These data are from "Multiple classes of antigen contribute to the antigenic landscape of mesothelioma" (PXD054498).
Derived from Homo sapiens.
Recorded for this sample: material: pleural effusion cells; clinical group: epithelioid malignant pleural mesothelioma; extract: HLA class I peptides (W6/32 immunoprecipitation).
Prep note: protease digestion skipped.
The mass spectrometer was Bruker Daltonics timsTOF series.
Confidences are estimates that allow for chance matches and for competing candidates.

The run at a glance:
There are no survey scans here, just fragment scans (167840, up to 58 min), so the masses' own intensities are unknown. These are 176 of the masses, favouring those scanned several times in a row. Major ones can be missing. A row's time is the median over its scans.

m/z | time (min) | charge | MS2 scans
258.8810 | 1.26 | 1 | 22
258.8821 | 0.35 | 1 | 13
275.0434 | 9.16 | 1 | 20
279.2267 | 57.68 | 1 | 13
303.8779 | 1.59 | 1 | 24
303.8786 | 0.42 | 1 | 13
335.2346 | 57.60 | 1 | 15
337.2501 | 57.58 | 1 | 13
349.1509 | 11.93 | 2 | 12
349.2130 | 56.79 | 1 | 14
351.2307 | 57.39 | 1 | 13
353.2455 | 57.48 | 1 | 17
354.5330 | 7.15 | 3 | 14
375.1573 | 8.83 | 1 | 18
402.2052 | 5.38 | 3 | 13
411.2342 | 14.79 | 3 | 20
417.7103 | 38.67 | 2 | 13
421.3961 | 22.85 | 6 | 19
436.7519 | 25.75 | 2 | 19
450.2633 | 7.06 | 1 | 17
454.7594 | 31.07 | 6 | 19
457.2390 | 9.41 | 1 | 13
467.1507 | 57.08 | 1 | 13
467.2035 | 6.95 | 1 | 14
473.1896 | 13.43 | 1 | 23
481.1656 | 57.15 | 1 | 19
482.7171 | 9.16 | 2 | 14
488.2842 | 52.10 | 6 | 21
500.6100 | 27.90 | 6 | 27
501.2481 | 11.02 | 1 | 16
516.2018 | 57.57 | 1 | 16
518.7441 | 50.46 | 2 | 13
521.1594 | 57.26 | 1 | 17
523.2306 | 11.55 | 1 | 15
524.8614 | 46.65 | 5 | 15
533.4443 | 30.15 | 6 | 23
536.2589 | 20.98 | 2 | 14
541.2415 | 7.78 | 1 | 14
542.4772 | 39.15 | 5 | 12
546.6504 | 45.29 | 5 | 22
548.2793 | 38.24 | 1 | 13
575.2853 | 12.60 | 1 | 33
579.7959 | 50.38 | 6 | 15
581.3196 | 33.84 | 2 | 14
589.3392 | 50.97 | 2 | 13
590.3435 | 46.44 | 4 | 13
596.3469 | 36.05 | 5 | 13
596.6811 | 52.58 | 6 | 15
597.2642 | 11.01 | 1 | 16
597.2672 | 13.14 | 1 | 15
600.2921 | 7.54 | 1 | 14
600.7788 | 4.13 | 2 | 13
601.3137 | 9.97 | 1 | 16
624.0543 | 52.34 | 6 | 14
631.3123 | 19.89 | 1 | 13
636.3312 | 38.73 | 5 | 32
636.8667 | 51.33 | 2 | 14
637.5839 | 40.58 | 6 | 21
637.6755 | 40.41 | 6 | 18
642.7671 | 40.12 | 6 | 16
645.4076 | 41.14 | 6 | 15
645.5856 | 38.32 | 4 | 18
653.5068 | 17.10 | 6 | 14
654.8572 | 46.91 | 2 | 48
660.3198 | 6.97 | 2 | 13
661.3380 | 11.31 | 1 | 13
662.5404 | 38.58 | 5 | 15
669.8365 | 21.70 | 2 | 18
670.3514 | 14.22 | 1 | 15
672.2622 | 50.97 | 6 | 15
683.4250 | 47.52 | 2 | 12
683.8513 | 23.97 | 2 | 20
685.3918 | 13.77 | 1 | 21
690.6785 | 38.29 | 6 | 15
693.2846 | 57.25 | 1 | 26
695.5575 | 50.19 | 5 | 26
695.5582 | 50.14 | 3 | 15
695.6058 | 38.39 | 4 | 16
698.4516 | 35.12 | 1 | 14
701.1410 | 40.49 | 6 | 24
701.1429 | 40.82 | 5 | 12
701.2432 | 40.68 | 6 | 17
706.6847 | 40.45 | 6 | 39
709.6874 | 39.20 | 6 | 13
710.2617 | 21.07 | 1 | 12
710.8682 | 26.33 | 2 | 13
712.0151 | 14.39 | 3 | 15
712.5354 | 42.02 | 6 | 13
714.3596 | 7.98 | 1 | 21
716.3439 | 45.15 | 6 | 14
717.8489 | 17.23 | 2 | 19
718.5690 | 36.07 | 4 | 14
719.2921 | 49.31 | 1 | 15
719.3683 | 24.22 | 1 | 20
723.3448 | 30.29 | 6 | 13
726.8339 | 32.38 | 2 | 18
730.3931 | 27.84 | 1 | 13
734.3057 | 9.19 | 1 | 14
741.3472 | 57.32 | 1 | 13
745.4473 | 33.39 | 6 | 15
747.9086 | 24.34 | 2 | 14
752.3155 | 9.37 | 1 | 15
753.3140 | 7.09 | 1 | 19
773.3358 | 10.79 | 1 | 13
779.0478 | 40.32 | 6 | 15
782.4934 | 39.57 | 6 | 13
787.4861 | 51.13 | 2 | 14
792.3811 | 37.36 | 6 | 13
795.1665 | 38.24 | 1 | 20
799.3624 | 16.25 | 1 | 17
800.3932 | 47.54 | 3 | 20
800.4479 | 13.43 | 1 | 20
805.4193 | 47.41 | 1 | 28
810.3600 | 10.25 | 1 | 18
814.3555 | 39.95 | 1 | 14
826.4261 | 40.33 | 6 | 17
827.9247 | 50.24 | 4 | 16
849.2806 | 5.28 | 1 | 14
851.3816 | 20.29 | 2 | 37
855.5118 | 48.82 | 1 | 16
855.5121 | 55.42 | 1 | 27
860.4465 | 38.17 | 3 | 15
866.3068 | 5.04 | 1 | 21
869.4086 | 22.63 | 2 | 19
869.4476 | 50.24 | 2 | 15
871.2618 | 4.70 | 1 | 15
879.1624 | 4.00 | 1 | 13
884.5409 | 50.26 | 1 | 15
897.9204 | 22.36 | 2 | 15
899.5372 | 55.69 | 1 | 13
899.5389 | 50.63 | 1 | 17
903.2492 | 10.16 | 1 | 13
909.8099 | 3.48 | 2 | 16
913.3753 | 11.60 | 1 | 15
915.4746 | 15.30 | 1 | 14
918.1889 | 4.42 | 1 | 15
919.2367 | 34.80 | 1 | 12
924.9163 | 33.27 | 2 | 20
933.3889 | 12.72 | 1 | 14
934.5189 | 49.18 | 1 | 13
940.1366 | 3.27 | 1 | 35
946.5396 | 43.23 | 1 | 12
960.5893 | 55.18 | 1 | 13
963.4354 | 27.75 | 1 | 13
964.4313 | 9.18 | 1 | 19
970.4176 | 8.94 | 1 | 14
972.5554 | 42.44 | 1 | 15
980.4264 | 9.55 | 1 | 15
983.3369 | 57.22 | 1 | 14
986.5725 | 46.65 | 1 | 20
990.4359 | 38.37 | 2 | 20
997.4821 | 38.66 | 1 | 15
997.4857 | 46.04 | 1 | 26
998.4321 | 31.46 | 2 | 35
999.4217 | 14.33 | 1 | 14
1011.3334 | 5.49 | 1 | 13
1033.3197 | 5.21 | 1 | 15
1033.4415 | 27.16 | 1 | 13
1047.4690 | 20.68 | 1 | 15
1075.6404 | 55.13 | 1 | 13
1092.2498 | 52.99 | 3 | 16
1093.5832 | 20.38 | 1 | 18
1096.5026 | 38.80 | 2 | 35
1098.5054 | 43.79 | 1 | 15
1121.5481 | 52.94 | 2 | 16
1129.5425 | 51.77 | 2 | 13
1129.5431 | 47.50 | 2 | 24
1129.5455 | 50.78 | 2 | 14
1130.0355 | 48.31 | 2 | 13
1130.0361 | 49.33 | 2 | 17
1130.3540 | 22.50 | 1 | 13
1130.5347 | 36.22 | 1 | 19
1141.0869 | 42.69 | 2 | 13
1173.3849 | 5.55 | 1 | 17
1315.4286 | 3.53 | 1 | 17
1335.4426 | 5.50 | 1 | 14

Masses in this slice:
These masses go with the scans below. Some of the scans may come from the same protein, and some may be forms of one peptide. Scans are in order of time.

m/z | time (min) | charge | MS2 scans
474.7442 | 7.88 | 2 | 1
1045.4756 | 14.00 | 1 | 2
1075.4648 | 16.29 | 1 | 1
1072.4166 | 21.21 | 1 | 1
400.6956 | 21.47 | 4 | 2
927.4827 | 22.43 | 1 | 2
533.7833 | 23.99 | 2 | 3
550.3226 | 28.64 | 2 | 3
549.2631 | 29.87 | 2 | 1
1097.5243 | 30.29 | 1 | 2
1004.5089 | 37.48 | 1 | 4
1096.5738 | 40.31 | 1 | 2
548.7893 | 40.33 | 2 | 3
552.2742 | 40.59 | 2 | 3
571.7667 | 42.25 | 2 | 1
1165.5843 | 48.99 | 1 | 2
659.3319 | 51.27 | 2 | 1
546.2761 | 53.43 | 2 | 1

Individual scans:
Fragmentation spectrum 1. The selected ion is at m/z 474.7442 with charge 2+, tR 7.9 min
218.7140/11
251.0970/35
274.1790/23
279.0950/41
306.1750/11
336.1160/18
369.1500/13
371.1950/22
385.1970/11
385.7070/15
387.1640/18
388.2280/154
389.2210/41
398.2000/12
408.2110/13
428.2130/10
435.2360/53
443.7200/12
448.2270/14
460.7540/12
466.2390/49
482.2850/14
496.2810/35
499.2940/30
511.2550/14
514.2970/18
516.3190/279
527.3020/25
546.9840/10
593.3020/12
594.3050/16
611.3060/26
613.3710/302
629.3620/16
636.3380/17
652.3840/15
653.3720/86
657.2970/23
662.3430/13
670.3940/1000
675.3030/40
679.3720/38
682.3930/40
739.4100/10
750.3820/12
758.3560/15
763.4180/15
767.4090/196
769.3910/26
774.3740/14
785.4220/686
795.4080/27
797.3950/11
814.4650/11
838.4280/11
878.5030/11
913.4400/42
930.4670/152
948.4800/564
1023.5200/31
Identified fragments:
mz,ion
670.3940,y6
785.4220,y7
948.4800,prec
613.3710,y5
516.3190,y4
767.4090,y7-H2O
388.2280,y3
653.3720,y6-NH3
466.2390,prec-NH3++
279.0950,b2
675.3030,b6
251.0970,a2
499.2940,y4-NH3
657.2970,b6-H2O
274.1790,y2
371.1950,y3-NH3
336.1160,b3
774.3740,b7
398.2000,int. DGPK
Call: YDGPKNVR
Probability correct: 99%

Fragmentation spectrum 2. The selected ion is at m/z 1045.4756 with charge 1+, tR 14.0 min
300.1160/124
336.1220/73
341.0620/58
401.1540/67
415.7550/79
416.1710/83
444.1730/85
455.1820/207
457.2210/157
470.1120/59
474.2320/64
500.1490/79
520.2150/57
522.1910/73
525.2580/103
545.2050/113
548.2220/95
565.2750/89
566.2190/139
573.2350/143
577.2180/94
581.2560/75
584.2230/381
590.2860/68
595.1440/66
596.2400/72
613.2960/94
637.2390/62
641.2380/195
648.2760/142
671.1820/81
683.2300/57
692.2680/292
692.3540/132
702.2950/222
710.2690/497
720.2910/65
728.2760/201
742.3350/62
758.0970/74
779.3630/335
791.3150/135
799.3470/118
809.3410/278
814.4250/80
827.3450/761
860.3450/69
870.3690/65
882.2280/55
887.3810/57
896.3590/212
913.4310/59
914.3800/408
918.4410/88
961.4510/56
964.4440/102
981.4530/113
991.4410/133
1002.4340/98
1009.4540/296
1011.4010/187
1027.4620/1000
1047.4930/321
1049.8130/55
Identified fragments:
mz,ion
1027.4620,prec-H2O
827.3450,b8
710.2690,b7-H2O
914.3800,b9
584.2230,b5
779.3630,y8
809.3410,b8-H2O
896.3590,b9-H2O
455.1820,b4
728.2760,b7
641.2380,b6
566.2190,b5-H2O
692.3540,y7
799.3470,a8
Call: EHSTEGSVSL
Probability correct: 99%

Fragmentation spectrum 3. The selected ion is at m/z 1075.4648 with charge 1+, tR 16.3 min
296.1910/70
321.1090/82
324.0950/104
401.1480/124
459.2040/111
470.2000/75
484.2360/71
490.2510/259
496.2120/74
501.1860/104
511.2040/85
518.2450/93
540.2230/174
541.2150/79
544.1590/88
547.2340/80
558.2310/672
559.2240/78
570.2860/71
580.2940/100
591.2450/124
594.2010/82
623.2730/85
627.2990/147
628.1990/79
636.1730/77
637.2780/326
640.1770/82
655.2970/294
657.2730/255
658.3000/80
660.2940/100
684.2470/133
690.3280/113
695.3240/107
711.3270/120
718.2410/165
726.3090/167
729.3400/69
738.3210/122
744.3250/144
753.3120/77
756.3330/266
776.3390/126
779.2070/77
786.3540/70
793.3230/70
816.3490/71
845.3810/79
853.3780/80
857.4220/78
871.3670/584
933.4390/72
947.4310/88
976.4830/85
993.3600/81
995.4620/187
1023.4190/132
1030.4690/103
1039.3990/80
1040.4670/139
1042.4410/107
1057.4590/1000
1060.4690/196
Identified fragments:
mz,ion
1057.4590,prec-H2O
558.2310,y4
871.3670,b8
637.2780,b6-H2O
655.2970,b6
756.3330,b7
490.2510,a5
657.2730,y5
540.2230,y4-H2O
726.3090,y6-H2O
627.2990,a6
744.3250,y6
401.1480,b4-H2O
738.3210,b7-H2O
518.2450,b5
853.3780,b8-H2O
845.3810,y7
Call: ETTSVHTDW
Probability correct: 99%

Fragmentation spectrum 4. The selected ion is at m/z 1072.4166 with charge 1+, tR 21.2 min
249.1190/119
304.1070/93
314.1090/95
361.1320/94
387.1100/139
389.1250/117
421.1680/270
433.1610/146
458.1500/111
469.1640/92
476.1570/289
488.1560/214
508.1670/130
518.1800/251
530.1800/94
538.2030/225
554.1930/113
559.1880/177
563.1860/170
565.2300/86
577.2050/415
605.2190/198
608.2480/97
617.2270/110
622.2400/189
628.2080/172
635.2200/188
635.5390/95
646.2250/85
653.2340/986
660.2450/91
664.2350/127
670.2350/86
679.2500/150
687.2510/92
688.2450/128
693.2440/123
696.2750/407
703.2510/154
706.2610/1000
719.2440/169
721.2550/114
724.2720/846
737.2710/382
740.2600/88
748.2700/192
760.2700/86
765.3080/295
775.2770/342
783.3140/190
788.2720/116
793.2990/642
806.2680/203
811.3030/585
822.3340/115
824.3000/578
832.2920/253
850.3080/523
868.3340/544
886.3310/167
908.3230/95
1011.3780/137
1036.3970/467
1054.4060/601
Identified fragments:
mz,ion
706.2610,b7-H2O
653.2340,b6
724.2720,b7
793.2990,b8-H2O
1054.4060,prec-H2O
811.3030,b8
824.3000,y8
868.3340,b9
850.3080,b9-H2O
696.2750,a7
737.2710,y7
538.2030,b5
783.3140,a8
622.2400,y6
635.2200,b6-H2O
249.1190,b2
389.1250,int. DSDA
361.1320,int. SDAS
304.1070,int. TSD
Call: FTSDSDASGW
Probability correct: 99%

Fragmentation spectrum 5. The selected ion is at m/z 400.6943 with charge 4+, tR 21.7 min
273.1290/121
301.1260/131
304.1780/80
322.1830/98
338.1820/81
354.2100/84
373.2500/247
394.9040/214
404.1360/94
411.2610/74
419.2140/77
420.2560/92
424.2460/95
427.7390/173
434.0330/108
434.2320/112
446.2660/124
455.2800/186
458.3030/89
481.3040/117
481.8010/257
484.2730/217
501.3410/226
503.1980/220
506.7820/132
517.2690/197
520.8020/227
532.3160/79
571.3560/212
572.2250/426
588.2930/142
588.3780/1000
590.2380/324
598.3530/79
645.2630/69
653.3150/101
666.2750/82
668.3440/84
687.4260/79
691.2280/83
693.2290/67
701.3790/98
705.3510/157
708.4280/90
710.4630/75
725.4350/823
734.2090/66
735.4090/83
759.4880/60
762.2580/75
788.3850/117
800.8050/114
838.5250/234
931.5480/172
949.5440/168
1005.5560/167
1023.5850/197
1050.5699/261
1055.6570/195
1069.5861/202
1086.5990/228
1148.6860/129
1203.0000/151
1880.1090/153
Identified fragments: nothing assigned
Call: not identified

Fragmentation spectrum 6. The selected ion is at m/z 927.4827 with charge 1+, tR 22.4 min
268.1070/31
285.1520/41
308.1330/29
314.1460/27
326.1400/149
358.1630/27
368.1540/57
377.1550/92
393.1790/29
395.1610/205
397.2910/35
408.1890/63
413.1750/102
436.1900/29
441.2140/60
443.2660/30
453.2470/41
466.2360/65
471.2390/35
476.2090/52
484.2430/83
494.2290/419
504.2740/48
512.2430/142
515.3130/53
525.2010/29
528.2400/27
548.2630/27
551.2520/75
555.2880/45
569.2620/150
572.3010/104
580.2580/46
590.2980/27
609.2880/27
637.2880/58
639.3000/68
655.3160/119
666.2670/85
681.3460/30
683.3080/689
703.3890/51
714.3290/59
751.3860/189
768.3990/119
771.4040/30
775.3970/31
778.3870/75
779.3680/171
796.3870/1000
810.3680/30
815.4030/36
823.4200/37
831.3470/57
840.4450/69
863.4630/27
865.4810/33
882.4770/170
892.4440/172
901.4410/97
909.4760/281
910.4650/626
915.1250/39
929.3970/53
Identified fragments:
mz,ion
796.3870,b8
683.3080,b7
910.4650,prec-NH3
494.2290,b5-H2O
909.4760,prec-H2O
395.1610,b4-H2O
779.3680,b8-NH3
569.2620,b6
326.1400,b3
512.2430,b5
655.3160,a7
768.3990,a8
413.1750,b4
666.2670,b7-NH3
484.2430,a5
551.2520,b6-H2O
778.3870,b8-H2O
840.4450,y8
515.3130,y5
703.3890,y7
285.1520,int. GNI
823.4200,y8-NH3
358.1630,int. SVGN
Call: SHTSVGNIL
Probability correct: 99%

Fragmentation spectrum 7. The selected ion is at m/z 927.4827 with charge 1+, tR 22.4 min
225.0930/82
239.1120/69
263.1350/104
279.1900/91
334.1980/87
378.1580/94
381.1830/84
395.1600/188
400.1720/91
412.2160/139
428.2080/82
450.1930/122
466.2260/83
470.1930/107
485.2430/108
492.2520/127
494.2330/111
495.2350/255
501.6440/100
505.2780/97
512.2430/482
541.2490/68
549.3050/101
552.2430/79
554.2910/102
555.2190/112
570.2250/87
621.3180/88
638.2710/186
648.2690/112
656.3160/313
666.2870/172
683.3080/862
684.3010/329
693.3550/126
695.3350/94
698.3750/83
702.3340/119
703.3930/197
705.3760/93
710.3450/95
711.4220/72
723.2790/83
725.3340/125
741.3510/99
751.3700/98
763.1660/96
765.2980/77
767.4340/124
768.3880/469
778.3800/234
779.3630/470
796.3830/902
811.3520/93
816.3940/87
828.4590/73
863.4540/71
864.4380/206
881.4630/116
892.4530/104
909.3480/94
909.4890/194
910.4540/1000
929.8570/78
Same precursor as scan 6 and at about the same time. The peaks in common include that scan's b5, b7, b8 and y7.
Identified fragments:
mz,ion
910.4540,prec-NH3
796.3830,b8
683.3080,b7
512.2430,b5
779.3630,b8-NH3
768.3880,a8
684.3010,b7 M+1
778.3800,b8-H2O
703.3930,y7
909.4890,prec-H2O
395.1600,b4-H2O
666.2870,b7-NH3
494.2330,b5-H2O
225.0930,b2
239.1120,int. HT
Call: SHTSVGNIL
Probability correct: 99%

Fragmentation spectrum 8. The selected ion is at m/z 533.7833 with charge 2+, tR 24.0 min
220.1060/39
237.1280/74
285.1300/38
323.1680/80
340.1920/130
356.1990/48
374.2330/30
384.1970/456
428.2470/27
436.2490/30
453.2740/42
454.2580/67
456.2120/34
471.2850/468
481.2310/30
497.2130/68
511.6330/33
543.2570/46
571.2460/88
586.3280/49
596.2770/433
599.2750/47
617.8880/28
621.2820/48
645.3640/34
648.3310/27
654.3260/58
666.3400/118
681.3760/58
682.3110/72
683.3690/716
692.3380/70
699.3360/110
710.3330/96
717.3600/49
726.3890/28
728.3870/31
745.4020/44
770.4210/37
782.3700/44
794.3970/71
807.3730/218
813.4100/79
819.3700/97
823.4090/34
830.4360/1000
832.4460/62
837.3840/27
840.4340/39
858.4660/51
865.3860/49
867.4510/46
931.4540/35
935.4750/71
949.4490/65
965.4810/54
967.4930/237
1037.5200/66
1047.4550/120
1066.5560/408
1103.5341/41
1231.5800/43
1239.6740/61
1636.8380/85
Identified fragments:
mz,ion
830.4360,y7
683.3690,y6
471.2850,y4
384.1970,b3
596.2770,b5
1066.5560,prec
967.4930,y8
807.3730,b7
340.1920,int. PNK
666.3400,y6-NH3
813.4100,y7-NH3
237.1280,b2
935.4750,b8
497.2130,int. HFPD
454.2580,y4-NH3
949.4490,y8-H2O
586.3280,y5
356.1990,a3
453.2740,y4-H2O
285.1300,int. HF
374.2330,y3
Call: VHFPDPNKL
Probability correct: 99%

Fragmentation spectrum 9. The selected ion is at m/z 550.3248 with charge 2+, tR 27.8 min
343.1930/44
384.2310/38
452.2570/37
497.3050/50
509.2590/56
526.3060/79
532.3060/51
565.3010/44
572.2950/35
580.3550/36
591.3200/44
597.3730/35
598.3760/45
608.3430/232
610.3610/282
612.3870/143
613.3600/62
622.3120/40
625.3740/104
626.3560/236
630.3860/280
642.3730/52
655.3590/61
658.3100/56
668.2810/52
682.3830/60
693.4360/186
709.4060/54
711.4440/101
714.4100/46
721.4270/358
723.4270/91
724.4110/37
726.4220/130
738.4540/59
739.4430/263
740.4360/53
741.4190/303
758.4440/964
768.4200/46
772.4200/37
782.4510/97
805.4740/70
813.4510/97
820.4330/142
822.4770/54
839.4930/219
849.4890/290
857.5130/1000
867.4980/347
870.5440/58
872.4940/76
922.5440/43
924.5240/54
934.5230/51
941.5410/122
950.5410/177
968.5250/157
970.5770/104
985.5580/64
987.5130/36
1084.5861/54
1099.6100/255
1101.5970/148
Identified fragments:
mz,ion
857.5130,y7
758.4440,y6
721.4270,b6-H2O
867.4980,b7
741.4190,y6-NH3
849.4890,b7-H2O
630.3860,y5
739.4430,b6
626.3560,b5
608.3430,b5-H2O
839.4930,y7-H2O
950.5410,b8-H2O
711.4440,a6
526.3060,int. QRIQ
613.3600,y5-NH3
740.4360,y6-H2O
343.1930,y3-H2O
384.2310,int. VQR
Call: ELVQRIQTL
Probability correct: 99%

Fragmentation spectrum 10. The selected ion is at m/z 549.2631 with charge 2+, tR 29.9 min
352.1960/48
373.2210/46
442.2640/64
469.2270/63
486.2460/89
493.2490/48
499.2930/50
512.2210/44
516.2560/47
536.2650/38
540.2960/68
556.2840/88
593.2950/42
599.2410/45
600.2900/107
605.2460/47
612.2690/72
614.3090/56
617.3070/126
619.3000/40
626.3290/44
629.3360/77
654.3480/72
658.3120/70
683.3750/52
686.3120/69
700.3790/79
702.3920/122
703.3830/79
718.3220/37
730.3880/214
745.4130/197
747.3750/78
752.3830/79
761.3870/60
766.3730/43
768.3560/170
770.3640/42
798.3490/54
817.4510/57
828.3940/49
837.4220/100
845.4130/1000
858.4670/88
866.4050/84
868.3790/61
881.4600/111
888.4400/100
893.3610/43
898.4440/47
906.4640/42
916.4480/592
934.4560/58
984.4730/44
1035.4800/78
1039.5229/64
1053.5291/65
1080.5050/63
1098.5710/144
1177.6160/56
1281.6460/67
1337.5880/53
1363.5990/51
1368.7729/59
Identified fragments:
mz,ion
845.4130,b7
916.4480,b8
730.3880,b6
768.3560,y6
617.3070,b5
702.3920,a6
881.4600,y7
600.2900,b5-NH3
612.2690,y5
469.2270,b4-NH3
828.3940,b7-NH3
898.4440,b8-H2O
516.2560,int. RMID
Call: DTIRMIDAY
Probability correct: 99%

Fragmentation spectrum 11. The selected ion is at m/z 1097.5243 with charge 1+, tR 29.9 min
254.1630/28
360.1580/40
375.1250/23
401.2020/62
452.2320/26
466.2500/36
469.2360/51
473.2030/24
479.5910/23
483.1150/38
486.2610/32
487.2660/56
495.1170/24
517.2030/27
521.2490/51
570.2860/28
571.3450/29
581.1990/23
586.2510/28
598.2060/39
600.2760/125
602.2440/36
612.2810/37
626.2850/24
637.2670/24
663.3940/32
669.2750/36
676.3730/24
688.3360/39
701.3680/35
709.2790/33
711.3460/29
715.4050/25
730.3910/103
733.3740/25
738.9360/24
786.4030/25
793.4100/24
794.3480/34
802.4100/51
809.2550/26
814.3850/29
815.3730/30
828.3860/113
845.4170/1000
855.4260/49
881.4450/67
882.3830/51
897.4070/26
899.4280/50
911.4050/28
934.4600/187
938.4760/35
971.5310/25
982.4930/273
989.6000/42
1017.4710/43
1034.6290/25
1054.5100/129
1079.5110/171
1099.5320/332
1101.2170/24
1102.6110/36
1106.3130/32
Same neutral mass as scan 10, at another charge and at about the same time. Shared peaks include that scan's b6, b7, y5 and y7.
Identified fragments:
mz,ion
845.4170,b7
982.4930,y8
1079.5110,prec-H2O
600.2760,b5-NH3
828.3860,b7-NH3
730.3910,b6
881.4450,y7
469.2360,b4-NH3
899.4280,b8-NH3
360.1580,int. MID
612.2810,y5
486.2610,b4
Call: DTIRMIDAY
Probability correct: 99%

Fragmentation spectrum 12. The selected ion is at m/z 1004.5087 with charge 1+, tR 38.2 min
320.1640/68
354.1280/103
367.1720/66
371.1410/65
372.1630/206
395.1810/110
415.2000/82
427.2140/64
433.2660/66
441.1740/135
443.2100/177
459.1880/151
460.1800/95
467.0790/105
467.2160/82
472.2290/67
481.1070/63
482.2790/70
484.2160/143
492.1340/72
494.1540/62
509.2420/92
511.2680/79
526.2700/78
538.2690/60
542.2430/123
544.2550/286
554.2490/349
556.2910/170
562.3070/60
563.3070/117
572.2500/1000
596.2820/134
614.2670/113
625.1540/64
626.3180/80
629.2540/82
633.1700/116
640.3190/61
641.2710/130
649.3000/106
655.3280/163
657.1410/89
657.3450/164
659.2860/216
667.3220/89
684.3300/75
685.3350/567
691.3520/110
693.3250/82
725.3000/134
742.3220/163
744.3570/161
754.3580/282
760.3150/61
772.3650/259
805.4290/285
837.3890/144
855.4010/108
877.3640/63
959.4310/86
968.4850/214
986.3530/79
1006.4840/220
Identified fragments:
mz,ion
572.2500,b5
685.3350,b6
554.2490,b5-H2O
544.2550,a5
754.3580,b7-H2O
772.3650,b7
443.2100,b4
657.3450,a6
691.3520,y6
855.4010,b8-H2O
667.3220,b6-H2O
433.2660,y4
562.3070,y5
Call: EAIEELSTL
Probability correct: 99%

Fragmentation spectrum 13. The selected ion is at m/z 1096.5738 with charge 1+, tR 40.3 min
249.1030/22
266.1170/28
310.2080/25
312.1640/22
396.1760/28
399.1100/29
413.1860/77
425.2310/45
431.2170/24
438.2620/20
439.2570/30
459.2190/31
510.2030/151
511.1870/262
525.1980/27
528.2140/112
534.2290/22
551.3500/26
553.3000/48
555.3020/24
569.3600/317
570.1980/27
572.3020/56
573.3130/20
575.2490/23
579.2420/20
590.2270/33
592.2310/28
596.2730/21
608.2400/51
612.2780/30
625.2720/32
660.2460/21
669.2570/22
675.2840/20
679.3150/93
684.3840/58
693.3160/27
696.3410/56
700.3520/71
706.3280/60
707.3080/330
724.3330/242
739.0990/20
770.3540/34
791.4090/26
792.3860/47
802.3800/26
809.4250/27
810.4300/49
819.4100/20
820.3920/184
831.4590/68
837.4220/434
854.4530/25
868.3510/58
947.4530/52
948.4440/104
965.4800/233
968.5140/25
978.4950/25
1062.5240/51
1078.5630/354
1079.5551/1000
Identified fragments:
mz,ion
1079.5551,prec-NH3
837.4220,b7
1078.5630,prec-H2O
707.3080,b6-NH3
569.3600,y5
511.1870,b4-NH3
724.3330,b6
965.4800,b8
820.3920,b7-NH3
510.2030,b4-H2O
528.2140,b4
948.4440,b8-NH3
413.1860,b3
831.4590,y7
706.3280,b6-H2O
684.3840,y6
696.3410,a6
947.4530,b8-H2O
608.2400,b5-NH3
425.2310,int. DPVI
625.2720,b5
459.2190,int. FDPV
266.1170,b2
809.4250,a7
310.2080,int. PVI
968.5140,y8
438.2620,int. PVIQ
819.4100,b7-H2O
Call: QHFDPVIQL
Probability correct: 99%

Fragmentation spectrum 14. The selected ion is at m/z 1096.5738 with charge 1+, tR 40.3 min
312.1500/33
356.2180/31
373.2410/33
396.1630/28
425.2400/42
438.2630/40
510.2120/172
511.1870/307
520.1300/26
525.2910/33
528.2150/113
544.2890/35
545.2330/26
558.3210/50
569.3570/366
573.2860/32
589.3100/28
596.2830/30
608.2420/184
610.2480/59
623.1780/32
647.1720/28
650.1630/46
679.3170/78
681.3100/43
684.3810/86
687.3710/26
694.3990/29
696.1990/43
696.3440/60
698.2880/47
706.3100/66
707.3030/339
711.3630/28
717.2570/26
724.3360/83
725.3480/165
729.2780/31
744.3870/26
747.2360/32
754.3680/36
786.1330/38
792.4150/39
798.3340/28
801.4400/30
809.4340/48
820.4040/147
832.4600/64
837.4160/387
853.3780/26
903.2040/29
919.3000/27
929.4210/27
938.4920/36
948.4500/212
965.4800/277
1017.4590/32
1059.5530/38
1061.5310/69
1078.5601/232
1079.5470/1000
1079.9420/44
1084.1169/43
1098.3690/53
Same precursor as scan 13 and at about the same time. The peaks in common include scan 13's b4, b6, b7, b8, y5 and y6.
Identified fragments:
mz,ion
1079.5470,prec-NH3
837.4160,b7
569.3570,y5
707.3030,b6-NH3
511.1870,b4-NH3
965.4800,b8
1078.5601,prec-H2O
948.4500,b8-NH3
608.2420,b5-NH3
510.2120,b4-H2O
528.2150,b4
684.3810,y6
724.3360,b6
696.3440,a6
809.4340,a7
425.2400,int. DPVI
438.2630,int. PVIQ
373.2410,y3
312.1500,int. DPV
Call: QHFDPVIQL
Probability correct: 99%

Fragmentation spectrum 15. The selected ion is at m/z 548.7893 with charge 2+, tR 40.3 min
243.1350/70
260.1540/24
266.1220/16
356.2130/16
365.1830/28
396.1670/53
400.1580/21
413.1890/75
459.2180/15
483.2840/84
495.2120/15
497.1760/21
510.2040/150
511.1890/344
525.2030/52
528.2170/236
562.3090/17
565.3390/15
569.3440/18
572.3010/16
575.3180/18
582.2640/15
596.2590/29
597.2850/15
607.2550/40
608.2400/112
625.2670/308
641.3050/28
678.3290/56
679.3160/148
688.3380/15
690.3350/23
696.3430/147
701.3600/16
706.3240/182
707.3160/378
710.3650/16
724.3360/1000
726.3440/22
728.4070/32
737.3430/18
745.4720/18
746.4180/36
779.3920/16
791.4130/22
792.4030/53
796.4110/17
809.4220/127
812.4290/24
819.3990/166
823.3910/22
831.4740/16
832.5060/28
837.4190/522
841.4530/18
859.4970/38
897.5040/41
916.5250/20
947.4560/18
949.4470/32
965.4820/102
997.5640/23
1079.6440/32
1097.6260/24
The same neutral mass as scan 13, at another charge and at about the same time. The peaks in common include that scan's b2, b3, b4, b5, b6, b7 and b8.
Identified fragments:
mz,ion
724.3360,b6
837.4190,b7
707.3160,b6-NH3
511.1890,b4-NH3
625.2670,b5
528.2170,b4
706.3240,b6-H2O
819.3990,b7-H2O
510.2040,b4-H2O
696.3430,a6
809.4220,a7
608.2400,b5-NH3
965.4820,b8
413.1890,b3
243.1350,y2-NH3
396.1670,b3-NH3
607.2550,b5-H2O
260.1540,y2
400.1580,int. HFD
947.4560,b8-H2O
266.1220,b2
356.2130,y3-NH3
459.2180,int. FDPV
Call: QHFDPVIQL
Probability correct: 99%

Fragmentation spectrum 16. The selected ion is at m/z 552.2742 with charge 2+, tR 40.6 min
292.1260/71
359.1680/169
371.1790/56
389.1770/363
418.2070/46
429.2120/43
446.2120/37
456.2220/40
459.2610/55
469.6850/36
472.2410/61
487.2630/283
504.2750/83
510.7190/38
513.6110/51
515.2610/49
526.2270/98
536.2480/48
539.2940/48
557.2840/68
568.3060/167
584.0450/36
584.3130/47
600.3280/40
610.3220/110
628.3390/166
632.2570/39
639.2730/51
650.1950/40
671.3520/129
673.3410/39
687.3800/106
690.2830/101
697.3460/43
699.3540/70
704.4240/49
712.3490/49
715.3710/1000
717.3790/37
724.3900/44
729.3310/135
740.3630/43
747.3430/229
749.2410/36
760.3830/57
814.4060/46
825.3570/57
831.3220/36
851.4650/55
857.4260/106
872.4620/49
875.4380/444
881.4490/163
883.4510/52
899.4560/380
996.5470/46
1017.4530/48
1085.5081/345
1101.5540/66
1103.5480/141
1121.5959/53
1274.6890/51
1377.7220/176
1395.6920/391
Identified fragments:
mz,ion
715.3710,b6
875.4380,y7
899.4560,b8
389.1770,y3
487.2630,int. KPNF
747.3430,y6
359.1680,int. PNF
568.3060,b5
881.4490,b8-H2O
1103.5480,prec
729.3310,y6-H2O
857.4260,y7-H2O
687.3800,a6
292.1260,y2
536.2480,y4
429.2120,y7-H2O++
456.2220,int. PNFP
Call: DIKPNFPSW
Probability correct: 99%

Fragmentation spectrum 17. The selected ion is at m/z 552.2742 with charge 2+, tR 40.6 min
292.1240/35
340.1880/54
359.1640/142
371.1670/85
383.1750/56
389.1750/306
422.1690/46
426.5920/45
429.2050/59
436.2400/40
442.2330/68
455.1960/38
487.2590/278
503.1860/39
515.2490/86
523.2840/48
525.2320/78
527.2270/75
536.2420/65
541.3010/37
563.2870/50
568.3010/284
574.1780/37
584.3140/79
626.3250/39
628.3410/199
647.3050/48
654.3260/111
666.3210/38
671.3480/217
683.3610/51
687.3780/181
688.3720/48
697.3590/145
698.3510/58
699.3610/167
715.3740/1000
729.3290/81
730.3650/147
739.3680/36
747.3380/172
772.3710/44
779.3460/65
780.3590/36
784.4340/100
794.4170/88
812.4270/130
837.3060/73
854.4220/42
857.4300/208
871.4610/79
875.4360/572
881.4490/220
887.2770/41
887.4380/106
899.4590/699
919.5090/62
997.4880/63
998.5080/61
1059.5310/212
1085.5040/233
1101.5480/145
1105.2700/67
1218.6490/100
The same precursor as scan 16 and at about the same time. Recurring here: scan 16's b5, b6, b8, y2, y3, y4, y6 and y7.
Identified fragments:
mz,ion
715.3740,b6
899.4590,b8
875.4360,y7
389.1750,y3
568.3010,b5
487.2590,int. KPNF
881.4490,b8-H2O
857.4300,y7-H2O
687.3780,a6
747.3380,y6
697.3590,b6-H2O
359.1640,int. PNF
812.4270,b7
784.4340,a7
794.4170,b7-H2O
371.1670,y3-H2O
729.3290,y6-H2O
871.4610,a8
536.2420,y4
429.2050,y7-H2O++
698.3510,b6-NH3
340.1880,b3-NH3
688.3720,a6 M+1
436.2400,b4-H2O
292.1240,y2
Call: DIKPNFPSW
Probability correct: 99%

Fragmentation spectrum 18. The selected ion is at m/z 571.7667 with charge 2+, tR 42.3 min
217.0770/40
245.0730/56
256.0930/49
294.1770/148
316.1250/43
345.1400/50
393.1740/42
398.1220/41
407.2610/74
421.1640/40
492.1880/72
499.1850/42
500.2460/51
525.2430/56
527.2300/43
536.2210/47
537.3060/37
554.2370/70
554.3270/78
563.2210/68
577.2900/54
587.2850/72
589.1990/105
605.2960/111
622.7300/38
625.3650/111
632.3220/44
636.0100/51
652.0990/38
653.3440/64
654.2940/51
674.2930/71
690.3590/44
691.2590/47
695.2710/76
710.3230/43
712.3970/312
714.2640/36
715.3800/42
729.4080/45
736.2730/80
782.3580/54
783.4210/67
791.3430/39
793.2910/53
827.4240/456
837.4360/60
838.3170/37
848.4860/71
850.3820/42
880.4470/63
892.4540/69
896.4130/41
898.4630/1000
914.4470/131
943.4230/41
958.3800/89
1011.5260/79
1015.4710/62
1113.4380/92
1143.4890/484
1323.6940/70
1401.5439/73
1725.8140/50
Identified fragments:
mz,ion
898.4630,y8
827.4240,y7
712.3970,y6
294.1770,y2
625.3650,y5
589.1990,b6
736.2730,b7
554.3270,y4
407.2610,y3
880.4470,y8-H2O
245.0730,b2
345.1400,int. ADSA
421.1640,int. DSAF
217.0770,a2
537.3060,y4-NH3
Call: DEADSAFLKF
Probability correct: 99%

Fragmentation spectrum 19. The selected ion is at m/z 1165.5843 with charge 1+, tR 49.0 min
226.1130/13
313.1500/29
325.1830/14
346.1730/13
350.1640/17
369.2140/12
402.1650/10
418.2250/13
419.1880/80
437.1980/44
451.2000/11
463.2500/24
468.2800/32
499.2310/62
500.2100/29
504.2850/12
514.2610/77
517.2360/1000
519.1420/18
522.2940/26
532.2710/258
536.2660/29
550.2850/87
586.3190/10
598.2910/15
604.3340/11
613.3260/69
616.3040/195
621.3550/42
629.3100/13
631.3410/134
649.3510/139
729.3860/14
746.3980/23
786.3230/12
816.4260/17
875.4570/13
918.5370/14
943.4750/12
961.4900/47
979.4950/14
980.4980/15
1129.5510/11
Identified fragments:
mz,ion
517.2360,y4
532.2710,b5-H2O
616.3040,y5
649.3510,b6
631.3410,b6-H2O
550.2850,b5
499.2310,y4-H2O
961.4900,b9
437.1980,b4
621.3550,a6
313.1500,int. PQS
522.2940,a5
463.2500,int. VYSI
746.3980,b7
816.4260,y7
350.1640,b3
598.2910,y5-H2O
980.4980,y8 M+1
979.4950,y8
325.1830,int. VPQ
729.3860,y6
226.1130,int. PQ
943.4750,b9-H2O
Call: SVYSIVPQSW
Probability correct: 99%

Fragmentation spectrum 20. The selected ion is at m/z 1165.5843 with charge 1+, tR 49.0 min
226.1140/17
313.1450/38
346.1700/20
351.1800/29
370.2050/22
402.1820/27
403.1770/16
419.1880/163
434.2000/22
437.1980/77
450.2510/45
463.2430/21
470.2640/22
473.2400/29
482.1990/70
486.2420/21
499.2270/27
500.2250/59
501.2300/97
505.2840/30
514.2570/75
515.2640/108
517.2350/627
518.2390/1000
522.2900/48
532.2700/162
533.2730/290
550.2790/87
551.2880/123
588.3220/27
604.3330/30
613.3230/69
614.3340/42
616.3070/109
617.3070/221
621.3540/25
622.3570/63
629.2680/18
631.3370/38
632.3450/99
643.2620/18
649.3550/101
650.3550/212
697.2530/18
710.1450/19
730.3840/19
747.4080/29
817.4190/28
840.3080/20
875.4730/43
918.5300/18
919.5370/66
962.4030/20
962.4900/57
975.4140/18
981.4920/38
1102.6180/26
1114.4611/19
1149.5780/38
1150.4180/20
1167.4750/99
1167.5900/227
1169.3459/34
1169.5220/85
The same precursor as scan 19 and at about the same time. Shared peaks include that scan's b4, b5, b6, y4 and y5.
Identified fragments:
mz,ion
517.2350,y4
532.2700,b5-H2O
616.3070,y5
649.3550,b6
550.2790,b5
437.1980,b4
522.2900,a5
631.3370,b6-H2O
313.1450,int. PQS
499.2270,y4-H2O
621.3540,a6
463.2430,int. VYSI
Call: SVYSIVPQSW
Probability correct: 90%

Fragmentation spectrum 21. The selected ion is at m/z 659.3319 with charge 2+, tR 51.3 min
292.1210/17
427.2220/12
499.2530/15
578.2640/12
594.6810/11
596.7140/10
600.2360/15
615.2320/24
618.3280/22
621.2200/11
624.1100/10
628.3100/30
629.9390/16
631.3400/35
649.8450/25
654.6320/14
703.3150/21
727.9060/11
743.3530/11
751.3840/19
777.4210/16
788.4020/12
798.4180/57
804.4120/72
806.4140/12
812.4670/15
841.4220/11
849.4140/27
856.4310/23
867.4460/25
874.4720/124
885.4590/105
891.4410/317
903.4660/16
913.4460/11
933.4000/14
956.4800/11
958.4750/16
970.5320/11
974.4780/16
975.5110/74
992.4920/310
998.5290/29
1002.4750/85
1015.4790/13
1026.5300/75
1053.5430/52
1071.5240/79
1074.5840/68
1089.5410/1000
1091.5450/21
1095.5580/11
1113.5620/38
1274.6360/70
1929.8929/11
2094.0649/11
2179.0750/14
Identified fragments:
mz,ion
1089.5410,y9
891.4410,y7
992.4920,y8
885.4590,a8
1071.5240,y9-H2O
1026.5300,b9
804.4120,y6
1113.5620,b10
628.3100,int. PTSWR
998.5290,a9
856.4310,b7
618.3280,y5
974.4780,y8-H2O
427.2220,b4
1095.5580,b10-H2O
913.4460,b8
Call: DLPTSWRGLSW
Probability correct: 99%

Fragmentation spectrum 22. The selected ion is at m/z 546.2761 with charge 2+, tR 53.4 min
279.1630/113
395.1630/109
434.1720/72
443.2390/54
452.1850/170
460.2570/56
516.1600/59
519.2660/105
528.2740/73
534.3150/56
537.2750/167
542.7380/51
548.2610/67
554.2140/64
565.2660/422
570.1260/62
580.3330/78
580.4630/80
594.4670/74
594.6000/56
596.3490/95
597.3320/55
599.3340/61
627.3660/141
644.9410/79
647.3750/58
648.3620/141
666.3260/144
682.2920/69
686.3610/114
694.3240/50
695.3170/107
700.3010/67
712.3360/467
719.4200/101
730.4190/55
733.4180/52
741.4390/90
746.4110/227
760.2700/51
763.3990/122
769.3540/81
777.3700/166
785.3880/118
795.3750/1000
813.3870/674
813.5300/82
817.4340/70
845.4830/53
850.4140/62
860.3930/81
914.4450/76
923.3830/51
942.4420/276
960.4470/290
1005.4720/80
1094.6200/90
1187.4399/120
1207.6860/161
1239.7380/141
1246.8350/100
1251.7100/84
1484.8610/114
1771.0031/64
Identified fragments:
mz,ion
795.3750,b7-H2O
813.3870,b7
712.3360,b6
565.2660,b5
960.4470,b8
942.4420,b8-H2O
452.1850,b4
537.2750,prec-H2O++
785.3880,a7
279.1630,y2
395.1630,b3
695.3170,b6-NH3
434.1720,b4-H2O
694.3240,b6-H2O
Call: EHQGIFTFL
Probability correct: 95%

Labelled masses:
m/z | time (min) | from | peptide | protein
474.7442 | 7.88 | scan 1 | YDGPKNVR | PCM1
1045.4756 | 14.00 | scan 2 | EHSTEGSVSL | LARP4
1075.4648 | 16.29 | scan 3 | ETTSVHTDW | SLF1
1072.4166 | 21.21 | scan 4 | FTSDSDASGW | ZC3H7B
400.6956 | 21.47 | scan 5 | unknown | -
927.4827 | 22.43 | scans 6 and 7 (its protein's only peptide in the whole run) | SHTSVGNIL | SLC37A1 (or a close relative) (rests on one peptide)
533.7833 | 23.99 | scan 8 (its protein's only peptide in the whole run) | VHFPDPNKL | UBE2F (rests on one peptide)
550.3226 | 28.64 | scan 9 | ELVQRIQTL | ARHGEF18
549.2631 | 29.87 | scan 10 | DTIRMIDAY | IFIH1
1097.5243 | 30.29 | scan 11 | DTIRMIDAY | IFIH1
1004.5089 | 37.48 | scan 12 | EAIEELSTL | SLF1
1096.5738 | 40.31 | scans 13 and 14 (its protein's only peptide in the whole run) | QHFDPVIQL | MOB1B (rests on one peptide)
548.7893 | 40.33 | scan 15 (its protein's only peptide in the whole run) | QHFDPVIQL | MOB1B (rests on one peptide)
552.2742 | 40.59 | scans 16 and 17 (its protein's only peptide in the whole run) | DIKPNFPSW | PGBD1 (rests on one peptide)
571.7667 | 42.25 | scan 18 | DEADSAFLKF | ARHGEF18
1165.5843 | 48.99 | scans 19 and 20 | SVYSIVPQSW | LARP4
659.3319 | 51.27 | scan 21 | DLPTSWRGLSW | PLB1
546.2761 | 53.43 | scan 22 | EHQGIFTFL | ZC3H7B

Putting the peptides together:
- Scans 2, 19 and 20: 2 peptides of La-related protein 4 (LARP4, Q71RC2). These scans cover residues 318-327 and 386-395 of its 724 residues.
- Scans 3 and 12: 2 peptides of SMC5-SMC6 complex localization factor protein 1 (SLF1, Q9BQI6). These scans cover residues 428-436 and 998-1006 of its 1058 residues.
- Scans 4 and 22: 2 peptides of Zinc finger CCCH domain-containing protein 7B (ZC3H7B, Q9UGR2). These scans cover residues 545-553 and 871-880 of its 977 residues.
- Scans 9 and 18: 2 peptides of Rho guanine nucleotide exchange factor 18 (ARHGEF18, Q6ZSZ5). These scans cover residues 376-385 and 987-995 of its 1361 residues.